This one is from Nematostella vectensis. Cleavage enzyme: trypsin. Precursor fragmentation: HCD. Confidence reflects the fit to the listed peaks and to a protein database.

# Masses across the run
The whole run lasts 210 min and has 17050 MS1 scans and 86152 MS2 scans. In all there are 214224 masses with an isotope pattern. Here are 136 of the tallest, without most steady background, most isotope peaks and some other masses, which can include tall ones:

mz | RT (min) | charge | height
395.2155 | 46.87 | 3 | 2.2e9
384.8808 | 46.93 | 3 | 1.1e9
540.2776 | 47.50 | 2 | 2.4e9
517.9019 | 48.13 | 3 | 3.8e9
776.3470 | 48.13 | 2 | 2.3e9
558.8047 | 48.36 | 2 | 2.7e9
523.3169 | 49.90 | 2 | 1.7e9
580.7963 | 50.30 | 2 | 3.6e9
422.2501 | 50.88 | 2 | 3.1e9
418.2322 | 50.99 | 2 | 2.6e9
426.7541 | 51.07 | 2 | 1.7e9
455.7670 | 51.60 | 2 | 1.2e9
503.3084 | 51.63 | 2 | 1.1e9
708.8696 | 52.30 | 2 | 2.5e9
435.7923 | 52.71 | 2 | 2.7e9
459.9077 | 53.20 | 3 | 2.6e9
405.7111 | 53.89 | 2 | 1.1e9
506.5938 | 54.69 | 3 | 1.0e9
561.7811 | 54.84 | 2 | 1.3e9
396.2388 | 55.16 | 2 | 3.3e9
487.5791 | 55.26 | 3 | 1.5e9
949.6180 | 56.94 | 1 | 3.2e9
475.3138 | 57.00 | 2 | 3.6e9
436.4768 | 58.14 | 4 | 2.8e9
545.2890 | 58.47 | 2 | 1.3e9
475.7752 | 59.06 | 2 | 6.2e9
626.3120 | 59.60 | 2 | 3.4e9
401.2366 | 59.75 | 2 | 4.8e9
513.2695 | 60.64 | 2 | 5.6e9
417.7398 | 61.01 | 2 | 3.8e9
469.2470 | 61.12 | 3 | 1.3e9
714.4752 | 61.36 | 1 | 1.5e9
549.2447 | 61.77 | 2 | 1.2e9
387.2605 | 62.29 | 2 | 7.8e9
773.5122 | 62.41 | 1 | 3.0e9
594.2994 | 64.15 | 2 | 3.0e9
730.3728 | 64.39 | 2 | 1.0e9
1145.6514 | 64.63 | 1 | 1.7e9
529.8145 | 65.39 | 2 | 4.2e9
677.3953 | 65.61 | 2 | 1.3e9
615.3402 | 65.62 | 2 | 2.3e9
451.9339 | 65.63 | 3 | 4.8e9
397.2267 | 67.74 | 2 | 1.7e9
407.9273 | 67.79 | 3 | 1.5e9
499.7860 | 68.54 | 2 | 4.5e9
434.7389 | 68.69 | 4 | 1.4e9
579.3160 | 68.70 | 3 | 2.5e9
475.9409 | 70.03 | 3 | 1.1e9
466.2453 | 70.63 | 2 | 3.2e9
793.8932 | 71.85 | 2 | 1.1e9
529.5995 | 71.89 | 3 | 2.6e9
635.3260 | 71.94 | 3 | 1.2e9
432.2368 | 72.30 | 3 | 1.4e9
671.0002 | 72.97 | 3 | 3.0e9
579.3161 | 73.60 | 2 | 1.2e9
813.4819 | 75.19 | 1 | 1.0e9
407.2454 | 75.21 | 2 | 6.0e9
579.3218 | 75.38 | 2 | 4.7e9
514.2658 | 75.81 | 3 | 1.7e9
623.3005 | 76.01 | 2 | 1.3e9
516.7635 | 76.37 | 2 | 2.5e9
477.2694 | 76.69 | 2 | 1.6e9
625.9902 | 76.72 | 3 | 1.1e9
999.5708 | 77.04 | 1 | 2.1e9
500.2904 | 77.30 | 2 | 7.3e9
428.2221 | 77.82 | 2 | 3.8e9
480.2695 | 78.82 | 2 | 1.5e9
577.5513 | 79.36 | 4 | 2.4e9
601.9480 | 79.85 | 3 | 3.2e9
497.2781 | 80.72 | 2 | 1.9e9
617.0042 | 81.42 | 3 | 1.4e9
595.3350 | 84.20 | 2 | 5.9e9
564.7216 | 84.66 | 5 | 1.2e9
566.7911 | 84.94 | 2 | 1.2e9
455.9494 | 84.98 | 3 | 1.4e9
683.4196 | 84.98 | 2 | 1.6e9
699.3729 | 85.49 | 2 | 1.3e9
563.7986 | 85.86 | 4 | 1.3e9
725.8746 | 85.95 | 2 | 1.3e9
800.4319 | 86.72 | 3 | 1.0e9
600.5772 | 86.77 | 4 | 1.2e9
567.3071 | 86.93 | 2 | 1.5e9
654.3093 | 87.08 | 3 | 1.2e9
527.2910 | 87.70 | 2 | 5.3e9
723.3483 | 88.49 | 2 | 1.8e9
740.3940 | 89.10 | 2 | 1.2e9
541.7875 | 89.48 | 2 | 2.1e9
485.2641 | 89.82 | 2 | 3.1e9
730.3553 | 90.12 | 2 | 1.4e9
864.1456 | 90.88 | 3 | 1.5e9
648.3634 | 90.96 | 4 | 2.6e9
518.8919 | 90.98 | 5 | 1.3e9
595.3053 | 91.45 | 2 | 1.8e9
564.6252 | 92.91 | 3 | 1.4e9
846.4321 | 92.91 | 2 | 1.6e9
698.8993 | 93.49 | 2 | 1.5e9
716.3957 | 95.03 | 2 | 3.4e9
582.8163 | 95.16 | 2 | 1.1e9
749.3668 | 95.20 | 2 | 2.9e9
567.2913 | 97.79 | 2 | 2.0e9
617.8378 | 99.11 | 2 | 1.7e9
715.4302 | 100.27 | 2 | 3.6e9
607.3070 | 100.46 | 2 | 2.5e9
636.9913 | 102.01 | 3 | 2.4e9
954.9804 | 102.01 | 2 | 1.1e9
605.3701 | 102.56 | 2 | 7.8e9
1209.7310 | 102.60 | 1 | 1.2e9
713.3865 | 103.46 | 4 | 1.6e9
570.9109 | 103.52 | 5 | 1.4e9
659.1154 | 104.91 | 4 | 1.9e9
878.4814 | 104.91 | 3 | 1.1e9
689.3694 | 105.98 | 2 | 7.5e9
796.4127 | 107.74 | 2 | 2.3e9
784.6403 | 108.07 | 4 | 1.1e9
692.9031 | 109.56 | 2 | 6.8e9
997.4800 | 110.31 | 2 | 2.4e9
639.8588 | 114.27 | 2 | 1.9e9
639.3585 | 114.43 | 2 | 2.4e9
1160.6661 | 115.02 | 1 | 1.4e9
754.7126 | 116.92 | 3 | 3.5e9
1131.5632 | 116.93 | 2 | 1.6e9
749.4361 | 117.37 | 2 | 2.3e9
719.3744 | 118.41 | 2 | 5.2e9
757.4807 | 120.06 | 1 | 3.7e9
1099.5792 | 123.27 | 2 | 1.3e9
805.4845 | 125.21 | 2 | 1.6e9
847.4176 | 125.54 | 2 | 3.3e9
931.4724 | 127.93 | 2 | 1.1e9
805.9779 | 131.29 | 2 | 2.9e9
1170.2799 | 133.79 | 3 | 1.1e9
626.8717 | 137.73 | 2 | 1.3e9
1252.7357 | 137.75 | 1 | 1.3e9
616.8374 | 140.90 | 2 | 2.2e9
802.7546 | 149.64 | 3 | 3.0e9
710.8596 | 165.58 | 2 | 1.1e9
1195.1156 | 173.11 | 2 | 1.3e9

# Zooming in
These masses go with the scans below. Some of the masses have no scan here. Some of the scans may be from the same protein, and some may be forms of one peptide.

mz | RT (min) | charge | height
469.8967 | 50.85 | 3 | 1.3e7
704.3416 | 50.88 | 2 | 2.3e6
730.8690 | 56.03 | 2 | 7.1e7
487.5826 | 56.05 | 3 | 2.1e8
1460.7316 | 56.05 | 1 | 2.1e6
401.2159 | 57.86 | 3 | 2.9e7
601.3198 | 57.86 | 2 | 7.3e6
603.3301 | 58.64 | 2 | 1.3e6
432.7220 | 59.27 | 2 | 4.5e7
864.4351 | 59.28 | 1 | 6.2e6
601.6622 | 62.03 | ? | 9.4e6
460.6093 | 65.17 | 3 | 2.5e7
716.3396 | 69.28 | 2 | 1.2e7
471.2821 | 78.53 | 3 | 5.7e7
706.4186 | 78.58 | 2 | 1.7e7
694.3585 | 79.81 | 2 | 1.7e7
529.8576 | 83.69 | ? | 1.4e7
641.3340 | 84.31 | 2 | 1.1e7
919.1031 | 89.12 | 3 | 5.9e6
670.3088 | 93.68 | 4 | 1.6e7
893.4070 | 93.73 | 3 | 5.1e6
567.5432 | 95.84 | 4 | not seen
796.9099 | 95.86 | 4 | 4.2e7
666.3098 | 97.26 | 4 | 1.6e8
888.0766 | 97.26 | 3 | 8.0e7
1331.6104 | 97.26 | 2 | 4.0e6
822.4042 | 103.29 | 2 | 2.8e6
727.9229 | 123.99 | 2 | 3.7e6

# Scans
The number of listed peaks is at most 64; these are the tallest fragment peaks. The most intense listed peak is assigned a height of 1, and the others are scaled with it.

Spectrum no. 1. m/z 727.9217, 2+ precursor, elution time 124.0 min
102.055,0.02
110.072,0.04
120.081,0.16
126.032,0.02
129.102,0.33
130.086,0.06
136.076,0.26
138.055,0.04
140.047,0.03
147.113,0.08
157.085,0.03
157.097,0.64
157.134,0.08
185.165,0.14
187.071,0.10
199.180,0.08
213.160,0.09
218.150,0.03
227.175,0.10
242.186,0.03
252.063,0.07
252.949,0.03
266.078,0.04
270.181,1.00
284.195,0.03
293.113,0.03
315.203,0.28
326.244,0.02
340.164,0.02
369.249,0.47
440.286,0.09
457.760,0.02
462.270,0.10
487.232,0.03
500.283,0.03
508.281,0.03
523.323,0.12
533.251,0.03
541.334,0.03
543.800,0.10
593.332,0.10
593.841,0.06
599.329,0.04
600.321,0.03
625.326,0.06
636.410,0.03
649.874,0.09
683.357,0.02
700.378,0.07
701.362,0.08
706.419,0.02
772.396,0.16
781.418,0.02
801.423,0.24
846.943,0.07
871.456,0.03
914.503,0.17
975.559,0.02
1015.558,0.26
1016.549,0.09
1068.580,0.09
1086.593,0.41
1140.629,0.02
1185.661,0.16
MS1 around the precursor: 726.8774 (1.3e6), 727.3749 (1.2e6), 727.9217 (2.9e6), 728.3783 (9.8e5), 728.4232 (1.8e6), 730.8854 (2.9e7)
What each peak is: 147.113 y1 +K; 218.150 y2 +A; 315.203 y3 +P; 462.270 y4 +F; 599.329 y5 +H; 700.378 y6 +T; 801.423 y7 +T; 914.503 y8 +I; 457.760 y8++; 1015.558 y9 +T; 508.281 y9++; 1086.593 y10 +A; 543.800 y10++; 1185.661 y11 +V; 593.332 y11++; 649.874 y12++ +L; 157.097 b1 +(carb)-I; 270.181 b2 +L; 369.249 b3 +V; 440.286 b4 +A; 541.334 b5 +T; 130.086 y1-NH3; 683.357 y6-NH3; 1068.580 y10-H2O; 523.323 b5-H2O; 636.410 b6-H2O; 975.559 b9-H2O; 129.102 a1; 242.186 a2; 185.165 internal LV-CO; 213.160 internal LV; 284.195 internal LVA; 340.164 internal TTH; 487.232 internal TTHF; 110.072 imm(H); 120.081 imm(F)
Proposed sequence: (carb)-ILVATITTHFPAK (prob. 0.90)

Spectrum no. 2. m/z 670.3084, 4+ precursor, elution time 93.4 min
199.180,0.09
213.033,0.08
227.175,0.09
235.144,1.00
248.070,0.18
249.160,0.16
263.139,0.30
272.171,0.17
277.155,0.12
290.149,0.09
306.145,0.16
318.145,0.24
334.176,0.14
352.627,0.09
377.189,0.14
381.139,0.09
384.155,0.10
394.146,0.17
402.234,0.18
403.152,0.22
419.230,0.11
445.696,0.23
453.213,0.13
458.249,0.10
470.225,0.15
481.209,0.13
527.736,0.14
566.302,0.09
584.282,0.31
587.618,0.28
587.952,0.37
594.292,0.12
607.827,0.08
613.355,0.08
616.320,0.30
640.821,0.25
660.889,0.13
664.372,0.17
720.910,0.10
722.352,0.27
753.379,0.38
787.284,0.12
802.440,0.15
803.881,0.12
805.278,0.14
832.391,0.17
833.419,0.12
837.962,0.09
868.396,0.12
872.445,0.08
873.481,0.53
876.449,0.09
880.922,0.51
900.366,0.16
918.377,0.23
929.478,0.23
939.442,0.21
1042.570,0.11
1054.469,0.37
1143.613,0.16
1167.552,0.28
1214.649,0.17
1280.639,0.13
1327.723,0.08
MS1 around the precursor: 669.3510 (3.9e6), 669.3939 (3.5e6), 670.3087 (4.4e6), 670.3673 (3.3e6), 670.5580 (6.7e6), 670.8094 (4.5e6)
What each peak is: 272.171 y2 +PR; 458.249 y3 +W; 616.320 y5 +GT; 753.379 y6 +H; 377.189 y6++; 868.396 y7 +D; 939.442 y8 +A; 470.225 y8++; 1054.469 y9 +D; 527.736 y9++; 1167.552 y10 +L; 584.282 y10++; 1280.639 y11 +L; 640.821 y11++; 722.352 y12++ +Y; 803.881 y13++ +Y; 832.391 y14++ +G; 880.922 y15++ +P; 587.618 y15+++; 248.070 b2 +SC(cam); 352.627 b6++; 403.152 b7++ +T; 918.377 b8 +L; 787.284 b7-H2O; 394.146 b7-H2O++; 900.366 b8-H2O; 199.180 internal LL-CO; 227.175 internal LL; 249.160 internal YL-CO; 277.155 internal YL; 318.145 internal PGY; 384.155 internal GYY; 481.209 internal PGYY; 594.292 internal PGYYL; 587.952 y15+++ iso1
Proposed sequence: SC(cam)M(ox)ATHTLPGYYLLDADHGTWPR (prob. 0.99)

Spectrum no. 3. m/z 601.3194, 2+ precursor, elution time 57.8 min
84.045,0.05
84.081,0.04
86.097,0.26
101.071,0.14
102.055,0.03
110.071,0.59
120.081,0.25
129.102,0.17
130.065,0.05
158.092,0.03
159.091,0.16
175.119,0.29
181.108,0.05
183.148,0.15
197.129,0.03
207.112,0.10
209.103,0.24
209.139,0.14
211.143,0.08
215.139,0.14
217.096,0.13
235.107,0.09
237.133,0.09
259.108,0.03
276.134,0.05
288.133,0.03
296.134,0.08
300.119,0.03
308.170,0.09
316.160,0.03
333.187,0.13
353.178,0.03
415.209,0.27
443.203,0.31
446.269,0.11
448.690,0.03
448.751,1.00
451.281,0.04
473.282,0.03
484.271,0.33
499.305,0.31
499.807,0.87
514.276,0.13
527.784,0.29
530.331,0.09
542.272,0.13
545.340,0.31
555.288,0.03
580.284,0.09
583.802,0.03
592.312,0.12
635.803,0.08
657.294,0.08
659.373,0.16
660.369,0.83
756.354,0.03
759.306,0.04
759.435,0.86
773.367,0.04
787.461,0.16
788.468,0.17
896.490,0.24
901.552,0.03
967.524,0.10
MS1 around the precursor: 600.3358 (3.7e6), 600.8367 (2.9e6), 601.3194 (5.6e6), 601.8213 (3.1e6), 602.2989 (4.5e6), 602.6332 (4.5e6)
What each peak is: 175.119 y1 +R; 333.187 y3 +GT; 446.269 y4 +I; 545.340 y5 +V; 660.369 y6 +D; 759.435 y7 +V; 896.490 y8 +H; 448.751 y8++; 967.524 y9 +A; 484.271 y9++; 527.784 y10++ +S; 235.107 b2 +FS; 443.203 b4 +AH; 542.272 b5 +V; 657.294 b6 +D; 756.354 b7 +V; 158.092 y1-NH3; 316.160 y3-NH3; 217.096 b2-H2O; 288.133 b3-H2O; 207.112 a2; 415.209 a4; 514.276 a5; 592.312 precursor-H2O++; 181.108 internal AH-CO; 209.103 internal AH; 209.139 internal HV-CO; 237.133 internal HV; 296.134 internal SAH; 308.170 internal AHV; 86.097 imm(L/I); 110.071 imm(H); 120.081 imm(F)
Proposed sequence: FSAHVDVIGTR (prob. 0.99)

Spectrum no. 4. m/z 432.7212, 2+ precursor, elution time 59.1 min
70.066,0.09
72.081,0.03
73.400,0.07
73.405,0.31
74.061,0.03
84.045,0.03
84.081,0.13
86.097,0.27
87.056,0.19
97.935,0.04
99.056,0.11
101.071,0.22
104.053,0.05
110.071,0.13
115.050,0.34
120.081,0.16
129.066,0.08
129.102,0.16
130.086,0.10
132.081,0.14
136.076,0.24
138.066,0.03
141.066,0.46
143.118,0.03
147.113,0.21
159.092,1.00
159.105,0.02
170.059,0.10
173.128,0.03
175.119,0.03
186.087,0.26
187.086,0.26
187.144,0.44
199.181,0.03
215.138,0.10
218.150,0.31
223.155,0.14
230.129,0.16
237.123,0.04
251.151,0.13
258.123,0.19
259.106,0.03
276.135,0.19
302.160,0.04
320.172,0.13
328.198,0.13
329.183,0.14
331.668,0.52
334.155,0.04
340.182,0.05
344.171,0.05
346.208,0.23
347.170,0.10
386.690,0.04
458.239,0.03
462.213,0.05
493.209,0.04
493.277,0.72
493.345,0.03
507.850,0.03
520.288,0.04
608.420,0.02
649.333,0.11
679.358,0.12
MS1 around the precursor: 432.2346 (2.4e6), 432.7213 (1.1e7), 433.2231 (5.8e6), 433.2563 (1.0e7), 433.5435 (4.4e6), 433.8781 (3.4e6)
What each peak is: 147.113 y1 +K; 218.150 y2 +A; 346.208 y3 +Q; 493.277 y4 +F; 679.358 y5 +W; 340.182 y5++; 115.050 b2 +GG; 186.087 b3 +A; 129.102 y1-H2O; 130.086 y1-NH3; 328.198 y3-H2O; 329.183 y3-NH3; 331.668 y5-NH3++; 87.056 a2; 129.066 internal GA; 230.129 internal AW-CO; 258.123 internal AW; 276.135 internal FQ; 334.155 internal WF; 347.170 internal FQA; 462.213 internal WFQ; 84.045 imm(Q-NH3); 84.081 imm(K-NH3); 101.071 imm(Q); 120.081 imm(F); 159.092 imm(W)
Proposed sequence: GGAWFQAK (prob. 0.99)

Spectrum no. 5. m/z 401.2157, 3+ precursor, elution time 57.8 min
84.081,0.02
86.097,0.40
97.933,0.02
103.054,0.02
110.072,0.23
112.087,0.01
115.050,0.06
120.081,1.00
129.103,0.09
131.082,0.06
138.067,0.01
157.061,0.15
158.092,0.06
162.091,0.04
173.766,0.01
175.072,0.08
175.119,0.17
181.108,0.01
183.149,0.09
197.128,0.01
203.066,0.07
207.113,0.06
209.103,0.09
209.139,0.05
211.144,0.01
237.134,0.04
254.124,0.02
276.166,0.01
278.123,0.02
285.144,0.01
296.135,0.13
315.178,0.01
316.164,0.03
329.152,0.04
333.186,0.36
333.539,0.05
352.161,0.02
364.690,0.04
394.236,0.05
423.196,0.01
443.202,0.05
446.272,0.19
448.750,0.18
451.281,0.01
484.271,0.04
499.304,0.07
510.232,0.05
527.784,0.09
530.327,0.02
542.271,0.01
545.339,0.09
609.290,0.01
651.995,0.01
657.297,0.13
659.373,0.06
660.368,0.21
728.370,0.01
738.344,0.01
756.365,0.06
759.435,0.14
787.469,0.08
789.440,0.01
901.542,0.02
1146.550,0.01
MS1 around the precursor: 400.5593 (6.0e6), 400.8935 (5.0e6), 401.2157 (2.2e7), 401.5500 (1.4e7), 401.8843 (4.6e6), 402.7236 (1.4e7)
The same neutral mass as scan 3, at another charge and at about the same time. The peaks in common include that scan's y3, y4, y5, y6, y7, y8++, y9++ and y10++.
What each peak is: 175.119 y1 +R; 276.166 y2 +T; 333.186 y3 +G; 446.272 y4 +I; 545.339 y5 +V; 660.368 y6 +D; 759.435 y7 +V; 448.750 y8++ +H; 484.271 y9++ +A; 527.784 y10++ +S; 443.202 b4; 542.271 b5 +V; 657.297 b6 +D; 329.152 b6++; 756.365 b7 +V; 158.092 y1-NH3; 315.178 y3-H2O; 316.164 y3-NH3; 207.113 a2; 728.370 a7; 181.108 internal AH-CO; 209.103 internal AH; 209.139 internal HV-CO; 237.134 internal HV; 278.123 internal SAH-H2O; 296.135 internal SAH; 352.161 internal HVD; 423.196 internal AHVD; 86.097 imm(L/I); 110.072 imm(H); 112.087 imm(R-NH3); 120.081 imm(F)
Proposed sequence: FSAHVDVIGTR (prob. 0.99)

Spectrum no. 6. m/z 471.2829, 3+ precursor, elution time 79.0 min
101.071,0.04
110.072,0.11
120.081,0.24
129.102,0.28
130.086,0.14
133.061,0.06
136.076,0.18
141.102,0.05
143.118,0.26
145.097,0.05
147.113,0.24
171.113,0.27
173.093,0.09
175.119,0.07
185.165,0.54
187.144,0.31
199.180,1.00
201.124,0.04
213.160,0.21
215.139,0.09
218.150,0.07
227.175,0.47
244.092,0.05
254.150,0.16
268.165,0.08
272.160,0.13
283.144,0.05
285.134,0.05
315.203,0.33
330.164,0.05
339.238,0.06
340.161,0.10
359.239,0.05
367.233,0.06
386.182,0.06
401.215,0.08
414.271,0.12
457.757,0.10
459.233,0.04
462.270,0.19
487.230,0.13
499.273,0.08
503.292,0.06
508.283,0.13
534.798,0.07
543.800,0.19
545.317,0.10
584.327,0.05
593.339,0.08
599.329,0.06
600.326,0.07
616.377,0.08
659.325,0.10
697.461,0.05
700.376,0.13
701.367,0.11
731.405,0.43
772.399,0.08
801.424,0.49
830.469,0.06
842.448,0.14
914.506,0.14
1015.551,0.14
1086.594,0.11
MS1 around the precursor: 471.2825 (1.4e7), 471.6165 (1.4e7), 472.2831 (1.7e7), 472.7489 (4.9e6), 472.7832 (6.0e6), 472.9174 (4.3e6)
Relative to scan 1, the neutral mass is about 43.00 Da lighter. The peaks in common include that scan's y7, y8, y8++, y9, y9++, y10, y10++ and y11++. Shifted by that mass: that scan's b2 to 227.175.
What each peak is: 147.113 y1 +K; 218.150 y2 +A; 315.203 y3 +P; 462.270 y4 +F; 599.329 y5 +H; 700.376 y6 +T; 801.424 y7 +T; 401.215 y7++; 914.506 y8 +I; 457.757 y8++; 1015.551 y9 +T; 508.283 y9++; 1086.594 y10 +A; 543.800 y10++; 593.339 y11++ +V; 227.175 b2 +IL; 129.102 y1-H2O; 130.086 y1-NH3; 201.124 y2-NH3; 499.273 y9-H2O++; 534.798 y10-H2O++; 584.327 y11-H2O++; 199.180 a2; 143.118 internal VA-CO; 145.097 internal AT-CO; 171.113 internal VA; 173.093 internal AT; 185.165 internal LV-CO; 187.144 internal TI-CO; 213.160 internal LV; 215.139 internal TI; 254.150 internal VAT-H2O; 272.160 internal VAT; 285.134 internal HF; 340.161 internal TTH; 386.182 internal THF; 487.230 internal TTHF; 110.072 imm(H); 120.081 imm(F)
Proposed sequence: ILVATITTHFPAK (prob. 0.99)

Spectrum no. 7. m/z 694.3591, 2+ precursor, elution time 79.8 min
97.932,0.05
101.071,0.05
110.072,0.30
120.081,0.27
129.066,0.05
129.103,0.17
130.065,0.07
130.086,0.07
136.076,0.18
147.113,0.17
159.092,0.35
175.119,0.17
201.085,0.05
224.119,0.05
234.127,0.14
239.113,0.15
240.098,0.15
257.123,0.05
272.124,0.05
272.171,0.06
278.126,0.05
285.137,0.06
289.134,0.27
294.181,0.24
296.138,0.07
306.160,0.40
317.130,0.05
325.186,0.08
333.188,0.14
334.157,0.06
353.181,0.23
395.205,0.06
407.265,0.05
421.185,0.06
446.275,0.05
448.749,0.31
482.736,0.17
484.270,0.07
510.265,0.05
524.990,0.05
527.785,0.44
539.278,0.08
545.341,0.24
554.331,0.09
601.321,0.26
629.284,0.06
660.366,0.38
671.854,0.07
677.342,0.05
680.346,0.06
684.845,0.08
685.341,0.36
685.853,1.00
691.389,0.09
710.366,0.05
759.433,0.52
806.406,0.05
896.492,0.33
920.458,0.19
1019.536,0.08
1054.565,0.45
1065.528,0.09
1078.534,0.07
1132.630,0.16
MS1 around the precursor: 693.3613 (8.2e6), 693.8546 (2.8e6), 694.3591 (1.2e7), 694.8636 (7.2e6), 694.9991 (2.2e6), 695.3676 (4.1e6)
Against scan 5, the neutral mass is about 186.08 Da heavier. The peaks in common include scan 5's y3, y4, y5, y6, y7, y8++, y9++ and y10++. Shifted by that mass: scan 5's b4 to 629.284 (b5 here).
What each peak is: 175.119 y1 +R; 333.188 y3 +GT; 446.275 y4 +I; 545.341 y5 +V; 660.366 y6 +D; 759.433 y7 +V; 896.492 y8 +H; 448.749 y8++; 484.270 y9++ +A; 1054.565 y10 +S; 527.785 y10++; 601.321 y11++ +F; 334.157 b2 +WF; 421.185 b3 +S; 629.284 b5 +AH; 306.160 a2; 685.853 precursor-NH3++; 278.126 internal SAH-H2O; 296.138 internal SAH; 395.205 internal SAHV; 110.072 imm(H); 120.081 imm(F); 159.092 imm(W)
Proposed sequence: WFSAHVDVIGTR (prob. 0.99)

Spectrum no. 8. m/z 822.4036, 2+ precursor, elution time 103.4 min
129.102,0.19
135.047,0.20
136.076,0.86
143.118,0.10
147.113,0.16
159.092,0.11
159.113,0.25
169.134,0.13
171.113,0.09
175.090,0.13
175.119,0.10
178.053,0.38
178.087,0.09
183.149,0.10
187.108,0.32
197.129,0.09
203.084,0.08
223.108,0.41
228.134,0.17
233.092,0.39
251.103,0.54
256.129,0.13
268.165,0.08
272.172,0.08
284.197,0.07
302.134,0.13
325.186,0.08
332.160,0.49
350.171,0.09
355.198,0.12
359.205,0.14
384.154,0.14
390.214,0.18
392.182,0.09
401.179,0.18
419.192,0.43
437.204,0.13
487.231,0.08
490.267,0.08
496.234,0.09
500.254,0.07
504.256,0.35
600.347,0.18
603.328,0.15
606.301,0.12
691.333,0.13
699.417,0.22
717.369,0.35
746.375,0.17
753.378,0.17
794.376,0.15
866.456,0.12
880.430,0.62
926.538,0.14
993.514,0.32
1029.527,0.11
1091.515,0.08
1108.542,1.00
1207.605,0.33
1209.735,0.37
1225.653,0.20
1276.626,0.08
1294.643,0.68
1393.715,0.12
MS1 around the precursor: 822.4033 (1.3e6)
What each peak is: 147.113 y1 +K; 390.214 y3 +GW; 504.256 y4 +N; 603.328 y5 +V; 717.369 y6 +N; 880.430 y7 +Y; 993.514 y8 +L; 1108.542 y9 +D; 1207.605 y10 +V; 1294.643 y11 +S; 1393.715 y12 +V; 251.103 b2 +YS; 350.171 b3 +V; 437.204 b4 +S; 129.102 y1-H2O; 487.231 y4-NH3; 1091.515 y9-NH3; 1276.626 y11-H2O; 233.092 b2-H2O; 332.160 b3-H2O; 419.192 b4-H2O; 746.375 b7-H2O; 223.108 a2; 159.113 internal SV-CO; 187.108 internal SV; 302.134 internal SVD; 392.182 internal DLY; 490.267 internal LYNV; 136.076 imm(Y); 159.092 imm(W)
Proposed sequence: YSVSVDLYNVNGWK (prob. 0.99)

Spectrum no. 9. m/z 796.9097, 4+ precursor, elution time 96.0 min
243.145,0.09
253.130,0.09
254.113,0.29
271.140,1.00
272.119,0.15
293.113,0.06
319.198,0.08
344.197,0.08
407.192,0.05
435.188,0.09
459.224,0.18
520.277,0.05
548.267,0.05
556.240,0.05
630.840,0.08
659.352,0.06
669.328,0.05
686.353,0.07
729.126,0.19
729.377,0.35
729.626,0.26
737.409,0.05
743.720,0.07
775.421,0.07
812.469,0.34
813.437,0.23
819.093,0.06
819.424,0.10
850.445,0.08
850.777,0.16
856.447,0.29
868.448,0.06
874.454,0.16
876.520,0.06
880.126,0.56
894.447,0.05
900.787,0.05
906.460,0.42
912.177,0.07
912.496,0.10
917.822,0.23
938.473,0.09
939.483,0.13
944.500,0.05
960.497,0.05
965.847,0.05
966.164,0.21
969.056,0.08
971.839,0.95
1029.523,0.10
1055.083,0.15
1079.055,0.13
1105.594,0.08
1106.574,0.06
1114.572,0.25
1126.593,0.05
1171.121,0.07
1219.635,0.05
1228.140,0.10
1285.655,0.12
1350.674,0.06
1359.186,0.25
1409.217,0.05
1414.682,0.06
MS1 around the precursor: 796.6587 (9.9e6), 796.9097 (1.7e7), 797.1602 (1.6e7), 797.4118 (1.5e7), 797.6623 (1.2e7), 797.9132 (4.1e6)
What each peak is: 319.198 y3 +TAK; 938.473 y8; 630.840 y11++ +PPK; 659.352 y12++ +G; 894.447 y16++; 1029.523 y18++ +NR; 1079.055 y19++ +V; 1114.572 y20++ +A; 1171.121 y21++ +L; 1228.140 y22++ +N; 819.093 y22+++; 1285.655 y23++ +D; 1359.186 y24++ +F; 906.460 y24+++; 939.483 y25+++ +V; 971.839 y26+++ +P; 729.126 y26++++; 271.140 b3 +NGV; 1126.593 b11; 1219.635 y22-NH3++; 253.130 b3-H2O; 254.113 b3-NH3; 1350.674 b25-H2O++; 243.145 a3; 344.197 internal PVF; 459.224 internal PVFD; 686.353 internal PVFDNL; 729.377 y26++++ iso1; 729.626 y26++++ iso2; 819.424 y22+++ iso1
Proposed sequence: NGVPVFDNLAVNRPC(cam)VNGPPKGQTWFTAK isolated at M+1 (prob. 0.99)

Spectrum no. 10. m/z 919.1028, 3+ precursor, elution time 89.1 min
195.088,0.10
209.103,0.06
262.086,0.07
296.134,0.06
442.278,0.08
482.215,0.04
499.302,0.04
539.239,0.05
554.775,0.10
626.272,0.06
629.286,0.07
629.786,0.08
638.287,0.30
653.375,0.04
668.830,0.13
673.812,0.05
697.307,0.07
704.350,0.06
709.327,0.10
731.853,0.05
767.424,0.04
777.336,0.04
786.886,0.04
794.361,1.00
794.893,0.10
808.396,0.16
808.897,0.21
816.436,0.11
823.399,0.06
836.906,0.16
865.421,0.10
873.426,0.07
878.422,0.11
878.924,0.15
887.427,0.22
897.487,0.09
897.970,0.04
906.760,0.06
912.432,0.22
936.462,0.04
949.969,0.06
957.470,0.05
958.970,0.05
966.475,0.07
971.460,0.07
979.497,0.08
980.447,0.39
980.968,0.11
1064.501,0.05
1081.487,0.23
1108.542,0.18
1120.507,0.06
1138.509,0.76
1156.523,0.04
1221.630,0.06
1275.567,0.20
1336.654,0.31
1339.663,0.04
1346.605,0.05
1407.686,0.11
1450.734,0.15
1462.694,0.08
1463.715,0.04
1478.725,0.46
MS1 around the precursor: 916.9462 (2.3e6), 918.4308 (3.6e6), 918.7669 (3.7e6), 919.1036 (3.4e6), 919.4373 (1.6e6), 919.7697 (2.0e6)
What each peak is: 482.215 y3 +FC(cam)R; 539.239 y4 +G; 626.272 y5 +S; 697.307 y6 +A; 794.361 y7 +P; 980.447 y8 +W; 1081.487 y9 +T; 1138.509 y10 +G; 1275.567 y11 +H; 638.287 y11++; 1346.605 y12 +A; 673.812 y12++; 709.327 y13++ +A; 1156.523 y21++; 442.278 b4; 499.302 b5 +G; 653.375 b7 +PG; 816.436 b8 +Y; 979.497 b9 +Y; 1108.542 b10 +E; 554.775 b10++; 1221.630 b11 +L; 1336.654 b12 +D; 668.830 b12++; 1407.686 b13 +A; 704.350 b13++; 1478.725 b14 +A; 808.396 b15++ +H; 836.906 b16++ +G; 887.427 b17++ +T; 777.336 y7-NH3; 1120.507 y10-H2O; 629.286 y11-H2O++; 878.422 b17-H2O++; 878.924 b17-NH3++; 971.460 b18-H2O++; 1450.734 a14; 912.432 precursor-H2O+++; 195.088 internal HG; 209.103 internal AH; 296.134 internal HGT; 629.786 y11-H2O++ iso1; 808.897 b15++ iso1
Proposed sequence: ATLRGPGYYELDAAHGTWPASGFC(cam)R isolated at M+2 (prob. 0.99)

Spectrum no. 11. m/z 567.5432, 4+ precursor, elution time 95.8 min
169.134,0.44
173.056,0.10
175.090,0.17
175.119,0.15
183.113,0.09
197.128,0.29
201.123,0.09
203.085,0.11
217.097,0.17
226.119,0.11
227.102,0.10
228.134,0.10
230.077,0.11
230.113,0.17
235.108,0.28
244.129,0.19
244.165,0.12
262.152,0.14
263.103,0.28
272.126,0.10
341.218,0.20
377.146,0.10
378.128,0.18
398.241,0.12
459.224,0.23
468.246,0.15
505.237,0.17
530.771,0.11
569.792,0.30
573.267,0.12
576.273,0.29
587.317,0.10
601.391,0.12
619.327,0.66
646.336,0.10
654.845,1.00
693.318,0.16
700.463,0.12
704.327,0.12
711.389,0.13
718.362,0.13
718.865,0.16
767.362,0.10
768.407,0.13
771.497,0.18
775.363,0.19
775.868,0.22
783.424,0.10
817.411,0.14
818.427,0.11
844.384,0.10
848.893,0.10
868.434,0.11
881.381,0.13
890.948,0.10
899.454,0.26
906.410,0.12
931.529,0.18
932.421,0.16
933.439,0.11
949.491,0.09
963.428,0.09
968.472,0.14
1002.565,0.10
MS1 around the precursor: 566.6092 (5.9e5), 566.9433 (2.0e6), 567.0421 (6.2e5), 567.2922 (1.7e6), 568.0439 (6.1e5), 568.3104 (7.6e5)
What each peak is: 244.165 y2 +PK; 341.218 y3 +P; 398.241 y4 +G; 868.434 y8; 569.792 y10++ +NR; 619.327 y11++ +V; 654.845 y12++ +A; 711.389 y13++ +L; 768.407 y14++ +N; 899.454 y16++ +FD; 173.056 b2 +N(deam)G; 272.126 b3 +V; 468.246 b5 +PV; 844.384 b8 +FDN; 646.336 y12-NH3++; 817.411 y15-NH3++; 890.948 y16-NH3++; 244.129 a3; 377.146 internal FDN; 459.224 internal PVFD; 573.267 internal PVFDN
Proposed sequence: N(deam)GVPVFDNLAVNRPC(cam)VNGPPK isolated at M+2 (prob. 0.90)

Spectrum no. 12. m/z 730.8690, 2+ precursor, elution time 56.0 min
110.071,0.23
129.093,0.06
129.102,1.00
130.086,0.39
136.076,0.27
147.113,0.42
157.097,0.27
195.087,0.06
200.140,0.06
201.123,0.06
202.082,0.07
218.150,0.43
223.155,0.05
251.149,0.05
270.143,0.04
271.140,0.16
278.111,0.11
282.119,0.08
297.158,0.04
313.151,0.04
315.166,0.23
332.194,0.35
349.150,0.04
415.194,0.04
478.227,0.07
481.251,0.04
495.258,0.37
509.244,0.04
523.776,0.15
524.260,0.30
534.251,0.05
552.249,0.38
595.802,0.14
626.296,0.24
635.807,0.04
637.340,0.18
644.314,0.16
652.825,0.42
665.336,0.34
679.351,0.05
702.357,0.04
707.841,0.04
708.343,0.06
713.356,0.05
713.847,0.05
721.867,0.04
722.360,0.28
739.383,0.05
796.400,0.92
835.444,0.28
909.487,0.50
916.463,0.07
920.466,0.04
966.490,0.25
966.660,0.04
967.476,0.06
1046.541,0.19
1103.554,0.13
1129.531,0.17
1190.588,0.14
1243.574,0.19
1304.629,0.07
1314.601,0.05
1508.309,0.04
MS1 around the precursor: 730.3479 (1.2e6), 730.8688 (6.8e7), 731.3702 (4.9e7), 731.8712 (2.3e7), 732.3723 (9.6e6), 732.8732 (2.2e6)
What each peak is: 147.113 y1 +K; 218.150 y2 +A; 332.194 y3 +N; 495.258 y4 +Y; 626.296 y5 +M; 739.383 y6 +L; 796.400 y7 +G; 909.487 y8 +L; 1046.541 y9 +H; 523.776 y9++; 1103.554 y10 +G; 1190.588 y11 +S; 595.802 y11++; 1304.629 y12 +N; 652.825 y12++; 702.357 y13++ +V; 157.097 b2 +GV; 271.140 b3 +N; 415.194 b5 +SG; 552.249 b6 +H; 665.336 b7 +L; 722.360 b8 +G; 835.444 b9 +L; 966.490 b10 +M; 1129.531 b11 +Y; 1243.574 b12 +N; 130.086 y1-NH3; 200.140 y2-H2O; 201.123 y2-NH3; 315.166 y3-NH3; 478.227 y4-NH3; 644.314 y12-NH3++; 534.251 b6-H2O; 129.102 a2; 524.260 a6; 637.340 a7; 721.867 precursor-H2O++; 195.087 internal GH; 202.082 internal NS; 223.155 internal HL-CO; 251.149 internal HL; 278.111 internal YN; 282.119 internal SGH; 349.150 internal YNA; 110.071 imm(H); 136.076 imm(Y)
Proposed sequence: GVNSGHLGLMYNAK (prob. 0.99)

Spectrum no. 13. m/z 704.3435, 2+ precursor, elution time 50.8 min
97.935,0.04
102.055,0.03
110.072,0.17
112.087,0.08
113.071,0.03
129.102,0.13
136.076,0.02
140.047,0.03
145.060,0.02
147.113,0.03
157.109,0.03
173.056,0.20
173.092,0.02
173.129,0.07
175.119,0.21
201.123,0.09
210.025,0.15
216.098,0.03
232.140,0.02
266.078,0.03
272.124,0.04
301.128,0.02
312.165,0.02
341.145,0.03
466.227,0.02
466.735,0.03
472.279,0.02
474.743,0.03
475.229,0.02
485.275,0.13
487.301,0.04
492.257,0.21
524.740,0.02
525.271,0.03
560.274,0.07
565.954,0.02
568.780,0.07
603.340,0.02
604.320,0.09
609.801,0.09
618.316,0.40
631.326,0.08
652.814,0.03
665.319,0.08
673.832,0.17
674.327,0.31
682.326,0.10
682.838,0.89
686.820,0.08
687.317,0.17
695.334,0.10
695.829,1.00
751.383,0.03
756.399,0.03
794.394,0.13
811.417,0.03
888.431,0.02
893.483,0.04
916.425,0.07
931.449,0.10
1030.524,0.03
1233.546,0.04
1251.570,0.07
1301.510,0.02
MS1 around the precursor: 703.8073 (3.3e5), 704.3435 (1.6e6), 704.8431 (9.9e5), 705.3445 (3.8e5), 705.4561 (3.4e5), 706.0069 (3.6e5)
What each peak is: 175.119 y1 +R; 232.140 y2 +G; 492.257 y4 +PY; 811.417 y6 +YR; 474.743 y7++ +H; 525.271 y8++ +T; 568.780 y9++ +S; 618.316 y10++ +V; 173.056 b1 +(carb)-E; 272.124 b2 +V; 916.425 b7; 157.109 y1-H2O; 475.229 y4-NH3; 631.326 y5-NH3; 794.394 y6-NH3; 931.449 y7-NH3; 466.227 y7-NH3++; 560.274 y9-NH3++; 609.801 y10-NH3++; 341.145 b3-H2O; 145.060 a1; 888.431 a7; 695.334 precursor-H2O++; 695.829 precursor-NH3++; 301.128 internal HY; 102.055 imm(E); 110.072 imm(H); 112.087 imm(R-NH3); 136.076 imm(Y)
Proposed sequence: (carb)-EVSTHYRPYGR (prob. 0.90)

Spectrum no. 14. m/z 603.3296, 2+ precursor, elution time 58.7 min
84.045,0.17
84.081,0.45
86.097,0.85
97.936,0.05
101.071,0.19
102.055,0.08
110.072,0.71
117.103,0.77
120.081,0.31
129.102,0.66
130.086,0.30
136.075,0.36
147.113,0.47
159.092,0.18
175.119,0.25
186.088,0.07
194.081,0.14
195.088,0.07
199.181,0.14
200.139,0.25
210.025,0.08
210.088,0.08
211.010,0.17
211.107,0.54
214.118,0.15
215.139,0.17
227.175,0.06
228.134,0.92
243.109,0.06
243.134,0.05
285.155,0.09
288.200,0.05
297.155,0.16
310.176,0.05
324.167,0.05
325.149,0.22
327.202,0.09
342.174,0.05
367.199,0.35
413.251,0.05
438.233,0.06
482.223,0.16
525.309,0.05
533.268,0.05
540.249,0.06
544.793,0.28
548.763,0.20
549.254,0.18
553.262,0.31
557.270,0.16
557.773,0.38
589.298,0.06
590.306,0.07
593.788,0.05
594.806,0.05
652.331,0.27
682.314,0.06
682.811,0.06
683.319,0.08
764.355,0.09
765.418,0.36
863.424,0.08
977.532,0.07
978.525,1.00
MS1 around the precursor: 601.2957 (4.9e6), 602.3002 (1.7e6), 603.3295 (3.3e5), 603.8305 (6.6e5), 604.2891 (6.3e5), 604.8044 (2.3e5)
What each peak is: 147.113 y1 +K; 310.176 y2 +Y; 367.199 y3 +G; 482.223 y4 +N(deam); 553.262 y5 +A; 652.331 y6 +V; 765.418 y7 +I; 978.525 y10 +GGV; 228.134 b2 +VQ; 285.155 b3 +G; 342.174 b4 +G; 129.102 y1-H2O; 130.086 y1-NH3; 211.107 b2-NH3; 324.167 b4-H2O; 325.149 b4-NH3; 200.139 a2; 186.088 internal QG; 214.118 internal GGV; 243.109 internal QGG; 327.202 internal GGVI; 84.045 imm(Q-NH3); 84.081 imm(K-NH3); 86.097 imm(L/I); 101.071 imm(Q); 136.075 imm(Y)
Proposed sequence: VQGGVIVAN(deam)GYK (prob. 0.99)

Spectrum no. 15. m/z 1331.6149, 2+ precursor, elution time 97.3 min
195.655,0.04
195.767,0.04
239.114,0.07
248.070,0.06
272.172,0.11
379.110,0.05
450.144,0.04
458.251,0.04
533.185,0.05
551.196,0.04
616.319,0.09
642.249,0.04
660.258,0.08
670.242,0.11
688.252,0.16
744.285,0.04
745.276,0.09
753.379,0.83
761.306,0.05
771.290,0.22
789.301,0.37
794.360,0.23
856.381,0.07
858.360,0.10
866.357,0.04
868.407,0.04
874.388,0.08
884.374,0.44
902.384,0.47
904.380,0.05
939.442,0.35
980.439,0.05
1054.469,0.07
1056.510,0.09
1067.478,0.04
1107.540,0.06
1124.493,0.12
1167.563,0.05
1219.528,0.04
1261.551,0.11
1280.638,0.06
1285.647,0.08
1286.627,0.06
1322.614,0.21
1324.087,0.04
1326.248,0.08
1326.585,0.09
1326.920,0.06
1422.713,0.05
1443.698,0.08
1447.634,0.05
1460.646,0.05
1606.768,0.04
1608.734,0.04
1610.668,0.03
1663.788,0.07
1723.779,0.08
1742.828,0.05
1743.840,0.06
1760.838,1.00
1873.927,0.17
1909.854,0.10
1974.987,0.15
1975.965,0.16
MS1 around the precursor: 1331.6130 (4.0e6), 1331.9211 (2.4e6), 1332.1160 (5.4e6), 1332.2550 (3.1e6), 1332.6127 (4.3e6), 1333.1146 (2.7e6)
Against scan 2, the neutral mass is about 15.99 Da lighter. Shared peaks include that scan's y3, y5, y6, y7, y8, y9, y10 and y11. Shifted by that mass: scan 2's b8 to 902.384.
What each peak is: 272.172 y2 +PR; 458.251 y3 +W; 616.319 y5 +GT; 753.379 y6 +H; 868.407 y7 +D; 939.442 y8 +A; 1054.469 y9 +D; 1167.563 y10 +L; 1280.638 y11 +L; 1443.698 y12 +Y; 1606.768 y13 +Y; 1663.788 y14 +G; 1760.838 y15 +P; 1873.927 y16 +L; 1974.987 y17 +T; 1056.510 y18++ +H; 248.070 b2 +SC(cam); 379.110 b3 +M; 450.144 b4 +A; 551.196 b5 +T; 688.252 b6 +H; 789.301 b7 +T; 902.384 b8 +L; 1219.528 b11 +PGY; 1723.779 b15; 1909.854 b17 +AD; 1742.828 y15-H2O; 533.185 b5-H2O; 670.242 b6-H2O; 771.290 b7-H2O; 884.374 b8-H2O; 660.258 a6; 761.306 a7; 874.388 a8; 1322.614 precursor-H2O++; 239.114 internal TH; 1743.840 y15-H2O iso1
Proposed sequence: SC(cam)MATHTLPGYYLLDADHGTWPR (prob. 0.99)

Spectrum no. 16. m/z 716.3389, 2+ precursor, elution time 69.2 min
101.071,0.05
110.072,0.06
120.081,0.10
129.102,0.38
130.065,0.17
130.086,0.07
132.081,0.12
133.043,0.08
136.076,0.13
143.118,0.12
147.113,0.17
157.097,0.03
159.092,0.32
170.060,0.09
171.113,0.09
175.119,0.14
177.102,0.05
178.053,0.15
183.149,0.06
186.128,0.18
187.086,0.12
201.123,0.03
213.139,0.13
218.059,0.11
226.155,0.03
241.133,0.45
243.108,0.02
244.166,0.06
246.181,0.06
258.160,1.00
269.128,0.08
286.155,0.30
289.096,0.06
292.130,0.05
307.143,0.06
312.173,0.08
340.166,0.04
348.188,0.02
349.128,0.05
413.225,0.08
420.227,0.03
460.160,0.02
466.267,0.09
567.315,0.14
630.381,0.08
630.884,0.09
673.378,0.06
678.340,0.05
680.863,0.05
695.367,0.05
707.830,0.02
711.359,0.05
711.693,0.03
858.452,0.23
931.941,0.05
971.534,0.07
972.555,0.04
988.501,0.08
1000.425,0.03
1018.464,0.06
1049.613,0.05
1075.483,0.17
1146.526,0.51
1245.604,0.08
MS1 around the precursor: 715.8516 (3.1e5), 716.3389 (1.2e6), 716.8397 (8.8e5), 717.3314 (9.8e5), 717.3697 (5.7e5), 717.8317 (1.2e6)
What each peak is: 147.113 y1 +K; 246.181 y2 +V; 466.267 y4 +GY; 567.315 y5 +T; 695.367 y6 +Q; 348.188 y6++; 1018.464 y8 +C(cam)Y; 1075.483 y9 +G; 1146.526 y10 +A; 1245.604 y11 +V; 286.155 b2 +WV; 129.102 y1-H2O; 130.086 y1-NH3; 678.340 y6-NH3; 258.160 a2; 707.830 precursor-NH3++; 143.118 internal VA-CO; 171.113 internal VA; 218.059 internal GC(cam); 289.096 internal AGC(cam); 292.130 internal YQ; 101.071 imm(Q); 133.043 imm(C(cam)); 136.076 imm(Y); 159.092 imm(W)
Proposed sequence: WVAGC(cam)YQTGYVK (prob. 0.99)

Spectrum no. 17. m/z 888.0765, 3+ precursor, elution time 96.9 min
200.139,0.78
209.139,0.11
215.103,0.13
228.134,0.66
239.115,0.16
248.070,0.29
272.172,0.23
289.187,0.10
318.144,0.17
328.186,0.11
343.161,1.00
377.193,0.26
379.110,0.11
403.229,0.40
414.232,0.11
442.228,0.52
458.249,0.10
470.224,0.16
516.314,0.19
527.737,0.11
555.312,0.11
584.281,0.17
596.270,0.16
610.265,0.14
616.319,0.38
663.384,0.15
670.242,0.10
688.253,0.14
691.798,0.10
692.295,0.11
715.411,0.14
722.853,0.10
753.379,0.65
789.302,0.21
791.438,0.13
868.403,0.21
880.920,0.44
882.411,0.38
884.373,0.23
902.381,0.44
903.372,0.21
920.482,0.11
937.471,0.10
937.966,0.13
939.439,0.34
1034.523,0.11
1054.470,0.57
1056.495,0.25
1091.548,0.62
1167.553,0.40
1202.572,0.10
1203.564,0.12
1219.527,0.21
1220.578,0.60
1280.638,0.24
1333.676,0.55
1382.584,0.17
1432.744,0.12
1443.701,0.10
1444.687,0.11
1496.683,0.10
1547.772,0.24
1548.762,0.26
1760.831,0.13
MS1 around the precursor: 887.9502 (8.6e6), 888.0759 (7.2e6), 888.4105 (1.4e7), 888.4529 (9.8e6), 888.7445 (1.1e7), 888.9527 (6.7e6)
Same neutral mass as scan 15, in a different charge state and at about the same time. Shared peaks include scan 15's y6, y7, y8, y9, y10, y11, y12 and y15.
What each peak is: 272.172 y2 +PR; 458.249 y3 +W; 616.319 y5 +GT; 753.379 y6 +H; 377.193 y6++; 868.403 y7 +D; 939.439 y8 +A; 470.224 y8++; 1054.470 y9 +D; 527.737 y9++; 1167.553 y10 +L; 584.281 y10++; 1280.638 y11 +L; 1443.701 y12 +Y; 1760.831 y15 +PGY; 880.920 y15++; 937.471 y16++ +L; 248.070 b2 +SC(cam); 379.110 b3 +M; 688.253 b6 +ATH; 789.302 b7 +T; 902.381 b8 +L; 1219.527 b11 +PGY; 610.265 b11++; 1382.584 b12 +Y; 691.798 b12++; 670.242 b6-H2O; 884.373 b8-H2O; 239.115 internal TH; 318.144 internal PGY; 692.295 b12++ iso1; 937.966 y16++ iso1
Proposed sequence: SC(cam)MATHTLPGYYLLDADHGTWPR (prob. 0.99)

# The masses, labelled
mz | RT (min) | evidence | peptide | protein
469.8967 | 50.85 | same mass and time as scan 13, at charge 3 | (carb)-EVSTHYRPYGR | 3-keto-disaccharide hydrolase domain-containing protein (A7SQ30)
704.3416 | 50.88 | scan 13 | (carb)-EVSTHYRPYGR | 3-keto-disaccharide hydrolase domain-containing protein (A7SQ30)
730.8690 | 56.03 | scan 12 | GVNSGHLGLMYNAK | 3-keto-disaccharide hydrolase domain-containing protein (A7SQ30)
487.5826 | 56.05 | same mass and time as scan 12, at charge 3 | GVNSGHLGLMYNAK | 3-keto-disaccharide hydrolase domain-containing protein (A7SQ30)
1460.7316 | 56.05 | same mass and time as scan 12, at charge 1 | GVNSGHLGLMYNAK | 3-keto-disaccharide hydrolase domain-containing protein (A7SQ30)
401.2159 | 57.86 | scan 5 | FSAHVDVIGTR | 3-keto-disaccharide hydrolase domain-containing protein (A7SQ30)
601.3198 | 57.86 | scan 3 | FSAHVDVIGTR | 3-keto-disaccharide hydrolase domain-containing protein (A7SQ30)
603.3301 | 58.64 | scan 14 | VQGGVIVAN(deam)GYK | 3-keto-disaccharide hydrolase domain-containing protein (A7SQ30)
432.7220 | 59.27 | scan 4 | GGAWFQAK | 3-keto-disaccharide hydrolase domain-containing protein (A7SQ30)
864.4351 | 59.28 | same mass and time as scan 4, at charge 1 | GGAWFQAK | 3-keto-disaccharide hydrolase domain-containing protein (A7SQ30)
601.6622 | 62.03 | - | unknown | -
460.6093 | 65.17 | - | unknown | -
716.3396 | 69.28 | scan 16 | WVAGC(cam)YQTGYVK | 3-keto-disaccharide hydrolase domain-containing protein (A7SQ30)
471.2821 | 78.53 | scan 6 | ILVATITTHFPAK | 3-keto-disaccharide hydrolase domain-containing protein (A7SQ30)
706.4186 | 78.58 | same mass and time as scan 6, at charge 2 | ILVATITTHFPAK | 3-keto-disaccharide hydrolase domain-containing protein (A7SQ30)
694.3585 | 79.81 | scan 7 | WFSAHVDVIGTR | 3-keto-disaccharide hydrolase domain-containing protein (A7SQ30)
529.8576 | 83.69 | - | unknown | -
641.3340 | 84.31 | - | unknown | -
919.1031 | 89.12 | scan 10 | ATLRGPGYYELDAAHGTWPASGFC(cam)R isolated at M+2 | 3-keto-disaccharide hydrolase domain-containing protein (A7SQ30)
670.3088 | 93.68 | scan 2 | SC(cam)M(ox)ATHTLPGYYLLDADHGTWPR | 3-keto-disaccharide hydrolase domain-containing protein (A7SQ30)
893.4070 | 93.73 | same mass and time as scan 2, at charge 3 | SC(cam)M(ox)ATHTLPGYYLLDADHGTWPR | 3-keto-disaccharide hydrolase domain-containing protein (A7SQ30)
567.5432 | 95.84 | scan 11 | N(deam)GVPVFDNLAVNRPC(cam)VNGPPK isolated at M+2 | 3-keto-disaccharide hydrolase domain-containing protein (A7SQ30)
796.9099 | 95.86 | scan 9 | NGVPVFDNLAVNRPC(cam)VNGPPKGQTWFTAK isolated at M+1 | 3-keto-disaccharide hydrolase domain-containing protein (A7SQ30)
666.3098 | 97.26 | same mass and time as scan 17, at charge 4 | SC(cam)MATHTLPGYYLLDADHGTWPR | 3-keto-disaccharide hydrolase domain-containing protein (A7SQ30)
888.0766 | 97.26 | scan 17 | SC(cam)MATHTLPGYYLLDADHGTWPR | 3-keto-disaccharide hydrolase domain-containing protein (A7SQ30)
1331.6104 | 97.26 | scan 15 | SC(cam)MATHTLPGYYLLDADHGTWPR | 3-keto-disaccharide hydrolase domain-containing protein (A7SQ30)
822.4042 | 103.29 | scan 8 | YSVSVDLYNVNGWK | 3-keto-disaccharide hydrolase domain-containing protein (A7SQ30)
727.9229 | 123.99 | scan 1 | (carb)-ILVATITTHFPAK | 3-keto-disaccharide hydrolase domain-containing protein (A7SQ30)

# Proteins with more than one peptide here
- Scans 1, 2, 3, 4, 5, 6, 7, 8, 9, 10, 11, 12, 13, 14, 15, 16 and 17: 13 peptides of 3-keto-disaccharide hydrolase domain-containing protein (NEMVEDRAFT_v1g246689, A7SQ30). These scans cover residues 144-151, 170-180, 213-235, 328-339, 347-371, 397-421, 433-460 and 474-514 of its 748 residues.